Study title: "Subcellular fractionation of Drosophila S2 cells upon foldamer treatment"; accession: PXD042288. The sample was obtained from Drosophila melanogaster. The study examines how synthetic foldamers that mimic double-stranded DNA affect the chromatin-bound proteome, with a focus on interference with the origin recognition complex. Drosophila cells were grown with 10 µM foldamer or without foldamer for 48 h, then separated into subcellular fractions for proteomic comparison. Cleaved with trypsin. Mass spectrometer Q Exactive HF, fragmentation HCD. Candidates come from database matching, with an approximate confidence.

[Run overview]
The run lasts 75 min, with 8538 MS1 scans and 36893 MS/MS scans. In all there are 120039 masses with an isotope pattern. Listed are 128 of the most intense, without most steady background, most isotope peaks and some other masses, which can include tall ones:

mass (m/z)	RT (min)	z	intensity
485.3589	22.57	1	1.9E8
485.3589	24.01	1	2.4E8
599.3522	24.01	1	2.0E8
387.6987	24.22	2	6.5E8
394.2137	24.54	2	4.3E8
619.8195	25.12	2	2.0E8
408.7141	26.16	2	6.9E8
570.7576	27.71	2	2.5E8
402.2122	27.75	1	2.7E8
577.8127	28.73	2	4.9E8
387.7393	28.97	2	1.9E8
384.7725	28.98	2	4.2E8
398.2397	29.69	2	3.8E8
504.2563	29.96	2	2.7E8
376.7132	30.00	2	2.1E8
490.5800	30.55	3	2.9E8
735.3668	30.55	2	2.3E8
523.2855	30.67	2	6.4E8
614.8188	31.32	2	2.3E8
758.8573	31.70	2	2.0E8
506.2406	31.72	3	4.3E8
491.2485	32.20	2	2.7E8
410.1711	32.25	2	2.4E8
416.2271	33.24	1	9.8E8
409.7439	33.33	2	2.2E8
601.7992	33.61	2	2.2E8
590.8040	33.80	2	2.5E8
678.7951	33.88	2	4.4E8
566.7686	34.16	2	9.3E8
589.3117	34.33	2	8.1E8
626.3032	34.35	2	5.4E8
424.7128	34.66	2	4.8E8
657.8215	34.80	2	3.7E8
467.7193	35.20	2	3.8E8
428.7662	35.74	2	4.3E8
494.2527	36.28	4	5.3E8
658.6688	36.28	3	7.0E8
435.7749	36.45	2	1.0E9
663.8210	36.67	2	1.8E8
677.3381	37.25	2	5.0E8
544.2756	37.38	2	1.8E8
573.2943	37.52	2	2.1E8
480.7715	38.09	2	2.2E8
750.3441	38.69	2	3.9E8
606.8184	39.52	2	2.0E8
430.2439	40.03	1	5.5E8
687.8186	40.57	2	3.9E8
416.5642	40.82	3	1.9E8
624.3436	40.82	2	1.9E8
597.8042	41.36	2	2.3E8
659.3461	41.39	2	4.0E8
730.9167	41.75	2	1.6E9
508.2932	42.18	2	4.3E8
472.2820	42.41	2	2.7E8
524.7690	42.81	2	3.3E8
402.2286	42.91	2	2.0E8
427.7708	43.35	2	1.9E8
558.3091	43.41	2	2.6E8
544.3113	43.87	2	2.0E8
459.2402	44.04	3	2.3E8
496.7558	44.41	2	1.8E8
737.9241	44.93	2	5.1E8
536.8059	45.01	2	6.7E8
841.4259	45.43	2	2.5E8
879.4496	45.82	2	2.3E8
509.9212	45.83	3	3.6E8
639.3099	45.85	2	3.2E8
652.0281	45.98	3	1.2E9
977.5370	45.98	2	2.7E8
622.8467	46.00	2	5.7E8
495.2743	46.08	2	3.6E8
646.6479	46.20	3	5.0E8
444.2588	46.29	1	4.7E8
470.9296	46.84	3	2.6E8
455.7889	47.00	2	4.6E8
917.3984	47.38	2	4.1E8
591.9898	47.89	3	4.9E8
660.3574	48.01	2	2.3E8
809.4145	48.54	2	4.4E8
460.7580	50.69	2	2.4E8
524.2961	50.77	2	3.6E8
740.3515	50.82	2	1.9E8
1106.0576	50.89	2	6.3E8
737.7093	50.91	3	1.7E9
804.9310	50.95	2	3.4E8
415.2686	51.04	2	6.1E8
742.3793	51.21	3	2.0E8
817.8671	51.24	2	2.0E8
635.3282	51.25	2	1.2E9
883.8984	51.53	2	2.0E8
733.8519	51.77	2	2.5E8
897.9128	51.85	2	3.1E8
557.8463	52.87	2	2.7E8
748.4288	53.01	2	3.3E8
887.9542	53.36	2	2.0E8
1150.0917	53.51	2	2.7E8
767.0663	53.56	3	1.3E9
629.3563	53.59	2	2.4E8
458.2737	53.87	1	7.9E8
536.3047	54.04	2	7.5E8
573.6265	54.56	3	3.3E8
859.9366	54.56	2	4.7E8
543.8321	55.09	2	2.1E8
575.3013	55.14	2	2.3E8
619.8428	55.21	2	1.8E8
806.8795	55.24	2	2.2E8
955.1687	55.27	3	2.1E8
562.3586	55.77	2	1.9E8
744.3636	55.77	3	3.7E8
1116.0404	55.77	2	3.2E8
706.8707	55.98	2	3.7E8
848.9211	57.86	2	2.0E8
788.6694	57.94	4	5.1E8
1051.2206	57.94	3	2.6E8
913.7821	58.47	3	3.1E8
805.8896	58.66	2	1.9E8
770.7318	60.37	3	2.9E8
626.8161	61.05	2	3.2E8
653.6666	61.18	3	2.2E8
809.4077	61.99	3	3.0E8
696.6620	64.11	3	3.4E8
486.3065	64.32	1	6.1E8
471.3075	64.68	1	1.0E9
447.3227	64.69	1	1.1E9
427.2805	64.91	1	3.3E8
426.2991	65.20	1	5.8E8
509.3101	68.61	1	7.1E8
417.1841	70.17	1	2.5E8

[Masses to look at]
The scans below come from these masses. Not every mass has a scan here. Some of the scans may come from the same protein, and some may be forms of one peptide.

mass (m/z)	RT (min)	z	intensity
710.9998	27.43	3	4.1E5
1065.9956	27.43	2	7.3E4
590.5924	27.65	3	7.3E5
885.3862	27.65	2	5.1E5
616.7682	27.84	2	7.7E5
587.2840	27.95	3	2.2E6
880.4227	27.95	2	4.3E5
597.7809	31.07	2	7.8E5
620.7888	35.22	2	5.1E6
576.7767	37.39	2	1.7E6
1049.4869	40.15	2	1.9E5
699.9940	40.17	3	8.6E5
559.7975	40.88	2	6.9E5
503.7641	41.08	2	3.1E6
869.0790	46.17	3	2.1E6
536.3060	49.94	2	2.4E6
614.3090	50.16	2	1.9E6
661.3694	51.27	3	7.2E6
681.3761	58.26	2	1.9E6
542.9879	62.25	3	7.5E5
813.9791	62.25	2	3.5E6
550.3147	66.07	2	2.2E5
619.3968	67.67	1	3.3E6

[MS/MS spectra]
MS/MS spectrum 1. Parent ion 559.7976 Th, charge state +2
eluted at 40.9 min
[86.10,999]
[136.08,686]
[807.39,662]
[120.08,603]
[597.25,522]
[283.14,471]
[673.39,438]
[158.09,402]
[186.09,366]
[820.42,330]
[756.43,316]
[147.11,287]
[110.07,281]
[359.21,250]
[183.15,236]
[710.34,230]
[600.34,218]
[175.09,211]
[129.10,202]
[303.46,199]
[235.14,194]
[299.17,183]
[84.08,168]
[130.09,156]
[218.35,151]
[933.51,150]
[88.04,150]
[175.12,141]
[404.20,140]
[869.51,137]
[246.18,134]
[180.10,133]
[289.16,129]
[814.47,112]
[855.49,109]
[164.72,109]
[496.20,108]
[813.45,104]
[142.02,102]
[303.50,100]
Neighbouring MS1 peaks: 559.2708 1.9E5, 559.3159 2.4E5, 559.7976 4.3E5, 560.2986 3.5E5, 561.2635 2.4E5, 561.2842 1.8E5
Candidate sequences:
  NALM(+15.99)ALNEVK (0.99)
From: SD25235p (DIP1-RB, F7VJU6)
Fragment ions: {"84.08": "imm K-NH3", "86.10": "imm L/I", "129.10": "y1-H2O", "130.09": "y1-NH3", "147.11": "y1", "158.09": "a2", "186.09": "b2", "246.18": "y2", "299.17": "b3", "673.39": "y6", "756.43": "y7-CH4SO", "820.42": "y7", "869.51": "y8-CH4SO", "933.51": "y8"}

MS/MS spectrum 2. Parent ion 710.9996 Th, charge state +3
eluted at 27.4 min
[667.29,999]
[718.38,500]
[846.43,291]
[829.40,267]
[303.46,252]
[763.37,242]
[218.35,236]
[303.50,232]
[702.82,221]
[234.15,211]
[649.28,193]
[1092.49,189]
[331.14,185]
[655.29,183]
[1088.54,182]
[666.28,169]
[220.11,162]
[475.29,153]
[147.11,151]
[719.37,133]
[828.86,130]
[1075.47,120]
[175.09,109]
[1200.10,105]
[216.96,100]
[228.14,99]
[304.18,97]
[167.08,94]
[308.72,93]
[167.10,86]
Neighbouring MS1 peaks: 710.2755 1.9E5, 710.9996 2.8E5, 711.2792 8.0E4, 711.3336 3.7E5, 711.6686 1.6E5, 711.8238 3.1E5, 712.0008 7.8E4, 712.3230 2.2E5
Candidate sequences:
  M(+15.99)GPNGTVQNQNQQGGEQLSK (0.90)
From: Protein alan shepard (shep, Q8MSV2)
Fragment ions: {"147.11": "y1", "234.15": "y2", "475.29": "y4", "655.29": "b7-H2O", "718.38": "y7", "829.40": "y8-NH3", "846.43": "y8", "1088.54": "y10"}

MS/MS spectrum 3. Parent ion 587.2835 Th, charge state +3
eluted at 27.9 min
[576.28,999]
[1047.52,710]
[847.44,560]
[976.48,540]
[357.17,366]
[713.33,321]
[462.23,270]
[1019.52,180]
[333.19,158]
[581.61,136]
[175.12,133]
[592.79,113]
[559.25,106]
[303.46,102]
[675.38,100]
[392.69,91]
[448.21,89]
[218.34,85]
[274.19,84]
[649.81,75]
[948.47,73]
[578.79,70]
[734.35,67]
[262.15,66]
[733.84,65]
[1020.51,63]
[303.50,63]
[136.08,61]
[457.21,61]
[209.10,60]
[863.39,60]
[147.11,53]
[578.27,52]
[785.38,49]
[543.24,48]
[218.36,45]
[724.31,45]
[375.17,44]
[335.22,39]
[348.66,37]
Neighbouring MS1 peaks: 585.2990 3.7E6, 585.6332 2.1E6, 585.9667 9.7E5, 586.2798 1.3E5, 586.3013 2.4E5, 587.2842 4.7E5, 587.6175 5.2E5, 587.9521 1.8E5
Candidate sequences:
  IYRIEGDEAHNEASR (0.99)
From: DNA-directed RNA polymerases I, II, and III subunit RPABC3 (Polr2H, Q9VNZ3)
Fragment ions: {"136.08": "imm Y", "175.12": "y1", "209.10": "internal AH", "262.15": "y2", "333.19": "y3", "348.66": "y6-NH3 2+", "357.17": "y6 2+", "392.69": "y7 2+", "448.21": "y8-H2O 2+", "457.21": "y8 2+", "462.23": "y4", "543.24": "y10 2+", "559.25": "y5-NH3", "576.28": "y5", "581.61": "precursor-NH3 3+", "592.79": "b10 2+", "649.81": "b11 2+", "675.38": "b5", "713.33": "y6", "733.84": "y13-NH3 2+", "847.44": "b7", "976.48": "b8", "1019.52": "a9", "1047.52": "b9"}

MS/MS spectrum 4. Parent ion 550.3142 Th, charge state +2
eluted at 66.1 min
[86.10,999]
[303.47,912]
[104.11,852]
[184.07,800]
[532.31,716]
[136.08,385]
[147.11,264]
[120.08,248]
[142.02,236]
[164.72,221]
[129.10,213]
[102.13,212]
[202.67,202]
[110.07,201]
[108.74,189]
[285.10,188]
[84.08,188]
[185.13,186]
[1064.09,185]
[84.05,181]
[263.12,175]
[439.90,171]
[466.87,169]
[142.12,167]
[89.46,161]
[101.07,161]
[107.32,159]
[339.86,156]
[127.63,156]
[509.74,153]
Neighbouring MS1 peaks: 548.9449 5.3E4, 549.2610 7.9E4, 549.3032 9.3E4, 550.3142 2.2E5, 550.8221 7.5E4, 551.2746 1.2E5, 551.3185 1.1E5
Candidate sequences: no confident match

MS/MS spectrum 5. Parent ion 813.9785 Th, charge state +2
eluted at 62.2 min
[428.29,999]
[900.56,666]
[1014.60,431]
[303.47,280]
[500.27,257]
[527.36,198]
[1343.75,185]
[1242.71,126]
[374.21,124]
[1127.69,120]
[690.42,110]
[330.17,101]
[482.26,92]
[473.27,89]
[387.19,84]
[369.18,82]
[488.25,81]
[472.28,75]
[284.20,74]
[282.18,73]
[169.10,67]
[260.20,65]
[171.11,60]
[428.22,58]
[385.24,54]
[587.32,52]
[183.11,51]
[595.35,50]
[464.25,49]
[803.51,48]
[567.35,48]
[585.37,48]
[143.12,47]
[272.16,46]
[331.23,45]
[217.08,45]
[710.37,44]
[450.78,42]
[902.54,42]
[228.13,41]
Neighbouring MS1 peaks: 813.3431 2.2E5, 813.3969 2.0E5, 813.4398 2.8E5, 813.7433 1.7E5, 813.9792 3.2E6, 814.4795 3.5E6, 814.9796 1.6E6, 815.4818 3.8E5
Candidate sequences:
  LGITDINPLYVPALK (0.99)
From: Cysteine protease (Atg4a, Q9VPW2)
Fragment ions: {"143.12": "a2", "169.10": "internal PA", "171.11": "b2", "217.08": "internal TD", "228.13": "internal IN", "260.20": "y2", "272.16": "internal GIT", "282.18": "internal PAL", "284.20": "b3", "330.17": "internal ITD", "331.23": "y3", "374.21": "internal PLY", "385.24": "b4", "387.19": "internal GITD", "428.29": "y4", "450.78": "y8 2+", "472.28": "a5", "473.27": "internal PLYV", "482.26": "b5-H2O", "488.25": "internal NPLY", "500.27": "b5", "527.36": "y5", "595.35": "b6-H2O", "690.42": "y6", "710.37": "b7-NH3", "803.51": "y7", "900.56": "y8", "1014.60": "y9", "1127.69": "y10", "1242.71": "y11", "1343.75": "y12"}

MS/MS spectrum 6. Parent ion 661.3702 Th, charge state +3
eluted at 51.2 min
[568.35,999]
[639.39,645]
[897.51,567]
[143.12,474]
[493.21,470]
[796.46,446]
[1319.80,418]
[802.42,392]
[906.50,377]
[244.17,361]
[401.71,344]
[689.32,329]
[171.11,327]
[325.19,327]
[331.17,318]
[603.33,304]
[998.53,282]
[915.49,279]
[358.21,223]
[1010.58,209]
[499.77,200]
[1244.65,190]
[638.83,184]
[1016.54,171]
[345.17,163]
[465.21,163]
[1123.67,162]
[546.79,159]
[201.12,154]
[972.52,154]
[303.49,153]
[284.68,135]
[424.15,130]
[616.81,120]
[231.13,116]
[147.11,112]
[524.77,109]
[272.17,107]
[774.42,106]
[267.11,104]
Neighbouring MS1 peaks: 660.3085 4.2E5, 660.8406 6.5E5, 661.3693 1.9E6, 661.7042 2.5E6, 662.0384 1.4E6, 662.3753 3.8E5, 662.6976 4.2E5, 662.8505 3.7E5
Candidate sequences: unknown

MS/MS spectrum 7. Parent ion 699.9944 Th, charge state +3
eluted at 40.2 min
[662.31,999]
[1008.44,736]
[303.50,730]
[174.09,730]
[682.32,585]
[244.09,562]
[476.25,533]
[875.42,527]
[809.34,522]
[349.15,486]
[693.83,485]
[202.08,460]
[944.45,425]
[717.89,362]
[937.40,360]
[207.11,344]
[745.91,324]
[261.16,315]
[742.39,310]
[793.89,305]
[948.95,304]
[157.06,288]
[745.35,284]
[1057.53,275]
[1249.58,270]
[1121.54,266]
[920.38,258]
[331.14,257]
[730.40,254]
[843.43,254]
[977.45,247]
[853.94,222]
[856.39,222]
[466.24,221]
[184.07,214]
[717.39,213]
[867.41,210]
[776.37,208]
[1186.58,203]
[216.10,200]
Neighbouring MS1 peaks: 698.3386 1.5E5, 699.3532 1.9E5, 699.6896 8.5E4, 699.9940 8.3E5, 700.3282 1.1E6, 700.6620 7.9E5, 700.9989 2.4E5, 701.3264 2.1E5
Candidate sequences:
  NSFYSIHQIAQM(+15.99)GESQNK (0.99)
From: Cysteine protease (Atg4a, Q9VPW2)
Fragment ions: {"174.09": "a2", "184.07": "b2-H2O", "202.08": "b2", "216.10": "internal SQ", "261.16": "y2", "331.14": "b3-H2O", "349.15": "b3", "466.24": "internal SIHQ", "476.25": "y4", "662.31": "y6", "693.83": "y12 2+", "745.35": "y7-CH4SO", "793.89": "y14 2+", "809.34": "y7", "875.42": "y15 2+", "920.38": "y8-NH3", "937.40": "y8", "944.45": "y9-CH4SO", "948.95": "y16 2+", "977.45": "b8", "1008.44": "y9", "1057.53": "y10-CH4SO", "1121.54": "y10", "1249.58": "y11"}

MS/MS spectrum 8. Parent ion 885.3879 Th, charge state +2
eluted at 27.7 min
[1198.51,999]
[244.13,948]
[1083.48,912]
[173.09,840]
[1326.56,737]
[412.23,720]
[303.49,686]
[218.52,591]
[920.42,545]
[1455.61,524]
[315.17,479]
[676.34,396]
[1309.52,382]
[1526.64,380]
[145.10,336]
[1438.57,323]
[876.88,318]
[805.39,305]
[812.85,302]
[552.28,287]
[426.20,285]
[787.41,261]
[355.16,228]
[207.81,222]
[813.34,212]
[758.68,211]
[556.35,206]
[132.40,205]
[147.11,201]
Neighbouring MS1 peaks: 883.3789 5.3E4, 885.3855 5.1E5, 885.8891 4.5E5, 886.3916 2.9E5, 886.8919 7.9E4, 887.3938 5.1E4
Candidate sequences:
  TAAAEQDYDETYHQK (0.99)
From: Cysteine protease (Atg4a, Q9VPW2)
Fragment ions: {"145.10": "a2", "147.11": "y1", "173.09": "b2", "244.13": "b3", "315.17": "b4", "412.23": "y3", "426.20": "b5-H2O", "676.34": "y5", "805.39": "y6", "920.42": "y7", "1083.48": "y8", "1198.51": "y9", "1309.52": "y10-NH3", "1326.56": "y10", "1438.57": "y11-NH3", "1455.61": "y11", "1526.64": "y12"}

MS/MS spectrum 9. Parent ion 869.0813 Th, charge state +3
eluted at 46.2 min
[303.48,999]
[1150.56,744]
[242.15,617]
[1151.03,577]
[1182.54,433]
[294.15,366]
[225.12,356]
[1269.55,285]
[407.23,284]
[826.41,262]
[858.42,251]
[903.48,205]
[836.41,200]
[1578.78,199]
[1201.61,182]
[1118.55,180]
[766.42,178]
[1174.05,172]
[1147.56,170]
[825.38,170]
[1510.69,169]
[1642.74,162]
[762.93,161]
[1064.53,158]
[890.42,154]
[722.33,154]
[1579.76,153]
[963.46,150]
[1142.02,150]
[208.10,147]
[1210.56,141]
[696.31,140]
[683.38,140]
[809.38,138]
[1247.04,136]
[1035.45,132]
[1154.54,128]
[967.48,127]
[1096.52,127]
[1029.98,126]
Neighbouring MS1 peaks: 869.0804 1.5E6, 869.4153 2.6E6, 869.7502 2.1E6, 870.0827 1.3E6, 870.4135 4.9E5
Candidate sequences:
  LQGDANNLHGFEVDQHM(+15.99)YLLM(+15.99)K (0.90)
From: DNA-directed RNA polymerases I, II, and III subunit RPABC3 (Polr2H, Q9VNZ3)
Fragment ions: {"225.12": "b2-NH3", "242.15": "b2", "294.15": "y2", "407.23": "y3", "683.38": "y5", "766.42": "y6-CH4SO", "809.38": "b8-NH3", "826.41": "b8", "858.42": "y14-CH4SO 2+", "890.42": "y14 2+", "903.48": "y7-CH4SO", "963.46": "b9", "967.48": "y7", "1096.52": "y18 2+", "1182.54": "y20 2+", "1210.56": "y9", "1510.69": "b14", "1642.74": "y13"}

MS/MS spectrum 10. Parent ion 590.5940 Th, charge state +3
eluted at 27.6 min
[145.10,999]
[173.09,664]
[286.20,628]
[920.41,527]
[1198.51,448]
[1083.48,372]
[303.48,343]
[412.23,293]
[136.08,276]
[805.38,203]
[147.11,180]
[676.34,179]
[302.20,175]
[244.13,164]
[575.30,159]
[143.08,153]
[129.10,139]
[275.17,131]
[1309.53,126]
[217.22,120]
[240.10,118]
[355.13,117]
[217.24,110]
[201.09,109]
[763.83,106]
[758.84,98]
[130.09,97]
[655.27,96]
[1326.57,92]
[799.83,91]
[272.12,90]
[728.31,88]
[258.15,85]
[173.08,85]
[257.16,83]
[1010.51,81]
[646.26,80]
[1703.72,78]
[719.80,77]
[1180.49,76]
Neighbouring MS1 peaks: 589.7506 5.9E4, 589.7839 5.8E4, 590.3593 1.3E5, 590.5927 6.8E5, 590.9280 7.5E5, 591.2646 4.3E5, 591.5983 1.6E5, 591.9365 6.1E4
Same neutral mass as scan 8, in a different charge state and at about the same time. Shared peaks include scan 8's y1, y3, y5, y6, y7, y8, y9 and y10.
Candidate sequences:
  TAAAEQDYDETYHQK (0.99)
From: Cysteine protease (Atg4a, Q9VPW2)
Fragment ions: {"129.10": "y1-H2O", "130.09": "y1-NH3", "136.08": "imm Y", "143.08": "internal AA", "145.10": "a2", "147.11": "y1", "173.09": "b2", "201.09": "internal AE", "244.13": "b3", "257.16": "y2-H2O", "258.15": "y2-NH3", "275.17": "y2", "412.23": "y3", "575.30": "y4", "655.27": "y10-NH3 2+", "676.34": "y5", "719.80": "y11-NH3 2+", "728.31": "y11 2+", "763.83": "y12 2+", "805.38": "y6", "920.41": "y7", "1083.48": "y8", "1180.49": "y9-H2O", "1198.51": "y9", "1309.53": "y10-NH3", "1326.57": "y10"}

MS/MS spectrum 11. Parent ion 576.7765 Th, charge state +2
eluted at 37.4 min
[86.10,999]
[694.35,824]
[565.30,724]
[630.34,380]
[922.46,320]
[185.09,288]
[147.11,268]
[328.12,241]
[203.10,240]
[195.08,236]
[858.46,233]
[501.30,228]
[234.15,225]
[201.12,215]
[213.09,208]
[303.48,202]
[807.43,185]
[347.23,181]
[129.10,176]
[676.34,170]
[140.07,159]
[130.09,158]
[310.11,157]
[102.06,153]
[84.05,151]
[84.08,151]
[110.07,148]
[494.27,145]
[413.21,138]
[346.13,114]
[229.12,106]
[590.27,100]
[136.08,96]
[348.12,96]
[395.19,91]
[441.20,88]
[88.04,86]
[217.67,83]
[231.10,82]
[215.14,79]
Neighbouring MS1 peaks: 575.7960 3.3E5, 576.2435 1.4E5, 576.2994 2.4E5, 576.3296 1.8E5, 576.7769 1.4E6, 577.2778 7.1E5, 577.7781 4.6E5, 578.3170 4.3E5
Candidate sequences:
  ETDLEAM(+15.99)LSK (0.99)
From: Protein alan shepard (shep, Q8MSV2)
Fragment ions: {"84.05": "imm E-H2O", "84.08": "imm K-NH3", "86.10": "imm L/I", "88.04": "imm D", "102.06": "a1", "129.10": "y1-H2O", "130.09": "y1-NH3", "147.11": "y1", "201.12": "internal LS", "203.10": "a2", "213.09": "b2-H2O", "229.12": "internal DL", "231.10": "b2", "234.15": "y2", "328.12": "b3-H2O", "346.13": "b3", "347.23": "y3", "348.12": "internal EAM(+15.99)", "441.20": "b4-H2O", "494.27": "y4", "501.30": "y5-CH4SO", "565.30": "y5", "630.34": "y6-CH4SO", "676.34": "y6-H2O", "694.35": "y6", "807.43": "y7", "858.46": "y8-CH4SO", "922.46": "y8"}

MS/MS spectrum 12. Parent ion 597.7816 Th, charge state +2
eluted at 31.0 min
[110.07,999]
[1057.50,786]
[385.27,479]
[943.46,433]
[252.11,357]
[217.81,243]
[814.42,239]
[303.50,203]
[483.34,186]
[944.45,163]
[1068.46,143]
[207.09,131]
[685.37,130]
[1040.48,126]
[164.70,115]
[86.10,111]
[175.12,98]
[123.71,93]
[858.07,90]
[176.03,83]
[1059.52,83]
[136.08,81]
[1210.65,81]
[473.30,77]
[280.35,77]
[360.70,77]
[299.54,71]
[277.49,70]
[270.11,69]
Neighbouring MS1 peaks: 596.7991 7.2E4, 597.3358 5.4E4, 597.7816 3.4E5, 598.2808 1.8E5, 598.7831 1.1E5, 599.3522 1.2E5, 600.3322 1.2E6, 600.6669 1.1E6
Candidate sequences:
  HNEETVYFR (0.99)
From: Quaking related 58E-2, isoform A (qkr58E-2, Q9W254)
Fragment ions: {"110.07": "imm H", "136.08": "imm Y", "175.12": "y1", "252.11": "b2", "685.37": "y5", "814.42": "y6", "943.46": "y7", "1040.48": "y8-NH3", "1057.50": "y8"}

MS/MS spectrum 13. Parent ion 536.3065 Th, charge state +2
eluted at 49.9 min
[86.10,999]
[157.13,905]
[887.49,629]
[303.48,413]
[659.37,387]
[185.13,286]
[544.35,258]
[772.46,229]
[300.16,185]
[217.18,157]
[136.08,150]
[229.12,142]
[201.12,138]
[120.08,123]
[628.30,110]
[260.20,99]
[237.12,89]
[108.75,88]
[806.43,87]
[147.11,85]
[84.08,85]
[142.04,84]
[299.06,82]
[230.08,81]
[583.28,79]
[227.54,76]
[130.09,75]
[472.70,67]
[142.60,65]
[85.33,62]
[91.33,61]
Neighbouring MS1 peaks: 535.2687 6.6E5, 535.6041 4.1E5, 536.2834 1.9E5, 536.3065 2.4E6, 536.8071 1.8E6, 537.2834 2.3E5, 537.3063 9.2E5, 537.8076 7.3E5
Candidate sequences:
  ALDIDGNLLK (0.99)
From: E3 ubiquitin-protein ligase CHIP (STUB1, Q9XYW6)
Fragment ions: {"84.08": "imm K-NH3", "86.10": "imm L/I", "130.09": "y1-NH3", "147.11": "y1", "157.13": "a2", "185.13": "b2", "201.12": "internal LD-CO", "229.12": "internal LD", "260.20": "y2", "300.16": "b3", "544.35": "y5", "659.37": "y6", "772.46": "y7", "887.49": "y8"}

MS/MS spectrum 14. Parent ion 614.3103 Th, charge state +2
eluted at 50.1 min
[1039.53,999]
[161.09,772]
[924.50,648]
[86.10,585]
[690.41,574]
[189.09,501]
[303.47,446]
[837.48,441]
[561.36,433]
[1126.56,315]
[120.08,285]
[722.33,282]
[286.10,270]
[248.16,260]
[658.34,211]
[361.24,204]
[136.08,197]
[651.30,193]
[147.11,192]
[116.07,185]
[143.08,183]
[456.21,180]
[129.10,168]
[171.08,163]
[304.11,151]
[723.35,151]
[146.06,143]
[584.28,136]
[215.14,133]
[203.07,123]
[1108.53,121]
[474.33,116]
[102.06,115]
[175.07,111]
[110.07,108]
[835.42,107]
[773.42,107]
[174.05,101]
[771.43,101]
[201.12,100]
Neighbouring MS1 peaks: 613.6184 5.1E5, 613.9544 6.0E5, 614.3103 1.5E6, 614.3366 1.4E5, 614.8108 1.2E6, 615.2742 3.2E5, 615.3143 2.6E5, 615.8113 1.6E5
Candidate sequences:
  TSDSFESLLTK (0.99)
From: Cysteine protease (Atg4a, Q9VPW2)
Fragment ions: {"86.10": "imm L/I", "102.06": "imm E", "120.08": "imm F", "129.10": "y1-H2O", "147.11": "y1", "161.09": "a2", "171.08": "b2-H2O", "175.07": "internal SD-CO", "189.09": "b2", "201.12": "internal SL", "203.07": "internal SD", "215.14": "internal LT", "248.16": "y2", "286.10": "b3-H2O", "304.11": "b3", "361.24": "y3", "474.33": "y4", "561.36": "y5", "690.41": "y6", "837.48": "y7", "924.50": "y8", "1039.53": "y9", "1126.56": "y10"}

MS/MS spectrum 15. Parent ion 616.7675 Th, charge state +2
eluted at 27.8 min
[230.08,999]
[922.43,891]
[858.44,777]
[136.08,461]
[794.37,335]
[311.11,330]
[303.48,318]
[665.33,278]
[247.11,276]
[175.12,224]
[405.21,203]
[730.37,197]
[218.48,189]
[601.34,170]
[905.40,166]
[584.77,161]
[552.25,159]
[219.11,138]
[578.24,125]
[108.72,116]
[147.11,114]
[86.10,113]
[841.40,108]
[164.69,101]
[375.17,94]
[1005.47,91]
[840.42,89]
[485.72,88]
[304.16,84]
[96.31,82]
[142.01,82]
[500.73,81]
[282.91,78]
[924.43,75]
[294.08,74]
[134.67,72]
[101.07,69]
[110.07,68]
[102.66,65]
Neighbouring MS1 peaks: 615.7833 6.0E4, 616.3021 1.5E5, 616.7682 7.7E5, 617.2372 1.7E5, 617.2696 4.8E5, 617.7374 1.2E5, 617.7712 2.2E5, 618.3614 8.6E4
Candidate sequences:
  YM(+15.99)QELM(+15.99)TER (0.99)
From: Quaking related 58E-2, isoform A (qkr58E-2, Q9W254)
Fragment ions: {"86.10": "imm L/I", "101.07": "imm Q", "136.08": "imm Y", "175.12": "y1", "247.11": "b2-CH4SO", "304.16": "y2", "311.11": "b2", "375.17": "b3-CH4SO", "405.21": "y3", "552.25": "y4", "584.77": "precursor-CH4SO 2+", "601.34": "y5-CH4SO", "665.33": "y5", "794.37": "y6", "858.44": "y7-CH4SO", "905.40": "y7-NH3", "922.43": "y7", "1005.47": "y8-CH4SO"}

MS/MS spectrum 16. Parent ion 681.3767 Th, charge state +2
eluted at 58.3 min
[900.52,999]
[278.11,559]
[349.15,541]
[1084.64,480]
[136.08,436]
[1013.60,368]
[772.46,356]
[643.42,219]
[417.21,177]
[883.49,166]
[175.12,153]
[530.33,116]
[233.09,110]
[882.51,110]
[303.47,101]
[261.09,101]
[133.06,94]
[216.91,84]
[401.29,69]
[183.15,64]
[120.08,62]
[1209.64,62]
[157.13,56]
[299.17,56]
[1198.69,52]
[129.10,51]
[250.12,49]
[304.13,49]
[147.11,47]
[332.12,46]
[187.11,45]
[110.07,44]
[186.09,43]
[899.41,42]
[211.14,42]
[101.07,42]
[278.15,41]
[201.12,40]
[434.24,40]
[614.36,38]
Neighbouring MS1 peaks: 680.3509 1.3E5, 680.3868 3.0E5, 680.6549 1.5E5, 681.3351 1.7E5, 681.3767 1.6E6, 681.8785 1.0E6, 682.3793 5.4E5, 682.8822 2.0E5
Candidate sequences:
  YNAIQELELIR (0.99)
From: Cysteine protease (Atg4a, Q9VPW2)
Fragment ions: {"101.07": "imm Q", "136.08": "imm Y", "175.12": "y1", "186.09": "internal NA", "250.12": "a2", "261.09": "b2-NH3", "278.11": "b2", "299.17": "internal NAI", "332.12": "b3-NH3", "349.15": "b3", "401.29": "y3", "530.33": "y4", "643.42": "y5", "772.46": "y6", "882.51": "y7-H2O", "883.49": "y7-NH3", "900.52": "y7", "1013.60": "y8", "1084.64": "y9", "1198.69": "y10"}

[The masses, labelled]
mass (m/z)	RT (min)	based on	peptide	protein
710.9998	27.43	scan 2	M(+15.99)GPNGTVQNQNQQGGEQLSK	shep
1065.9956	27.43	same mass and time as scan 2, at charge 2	M(+15.99)GPNGTVQNQNQQGGEQLSK	shep
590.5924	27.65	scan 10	TAAAEQDYDETYHQK	Atg4a
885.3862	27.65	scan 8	TAAAEQDYDETYHQK	Atg4a
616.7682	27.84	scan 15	YM(+15.99)QELM(+15.99)TER	qkr58E-2
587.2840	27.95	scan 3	IYRIEGDEAHNEASR	Polr2H
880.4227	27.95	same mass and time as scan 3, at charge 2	IYRIEGDEAHNEASR	Polr2H
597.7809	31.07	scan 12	HNEETVYFR	qkr58E-2
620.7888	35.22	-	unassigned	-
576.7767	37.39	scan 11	ETDLEAM(+15.99)LSK	shep
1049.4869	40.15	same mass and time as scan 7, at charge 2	NSFYSIHQIAQM(+15.99)GESQNK	Atg4a
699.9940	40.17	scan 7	NSFYSIHQIAQM(+15.99)GESQNK	Atg4a
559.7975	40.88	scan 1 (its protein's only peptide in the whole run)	NALM(+15.99)ALNEVK	DIP1-RB (rests on one peptide)
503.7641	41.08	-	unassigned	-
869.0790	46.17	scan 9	LQGDANNLHGFEVDQHM(+15.99)YLLM(+15.99)K	Polr2H
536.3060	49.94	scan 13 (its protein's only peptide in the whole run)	ALDIDGNLLK	STUB1 (rests on one peptide)
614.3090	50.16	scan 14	TSDSFESLLTK	Atg4a
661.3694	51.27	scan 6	unassigned	-
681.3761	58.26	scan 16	YNAIQELELIR	Atg4a
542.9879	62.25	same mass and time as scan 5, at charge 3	LGITDINPLYVPALK	Atg4a
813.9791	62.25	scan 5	LGITDINPLYVPALK	Atg4a
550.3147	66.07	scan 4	unassigned	-
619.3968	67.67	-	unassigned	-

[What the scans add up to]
- Scans 2 and 11: 2 peptides of Protein alan shepard (shep, Q8MSV2). These scans cover residues 223-242 and 335-344 of its 590 residues.
- Scans 3 and 9: 2 peptides of DNA-directed RNA polymerases I, II, and III subunit RPABC3 (Polr2H, Q9VNZ3). These scans cover residues 96-110 and 124-145 of its 149 residues.
- Scans 5, 7, 8, 10, 14 and 16: 5 peptides of Cysteine protease (Atg4a, Q9VPW2). These scans cover residues 57-67, 143-160, 223-237, 285-299 and 321-331 of its 411 residues.
- Scans 12 and 15: 2 peptides of Quaking related 58E-2, isoform A (qkr58E-2, Q9W254). These scans cover residues 76-84 and 313-321 of its 416 residues.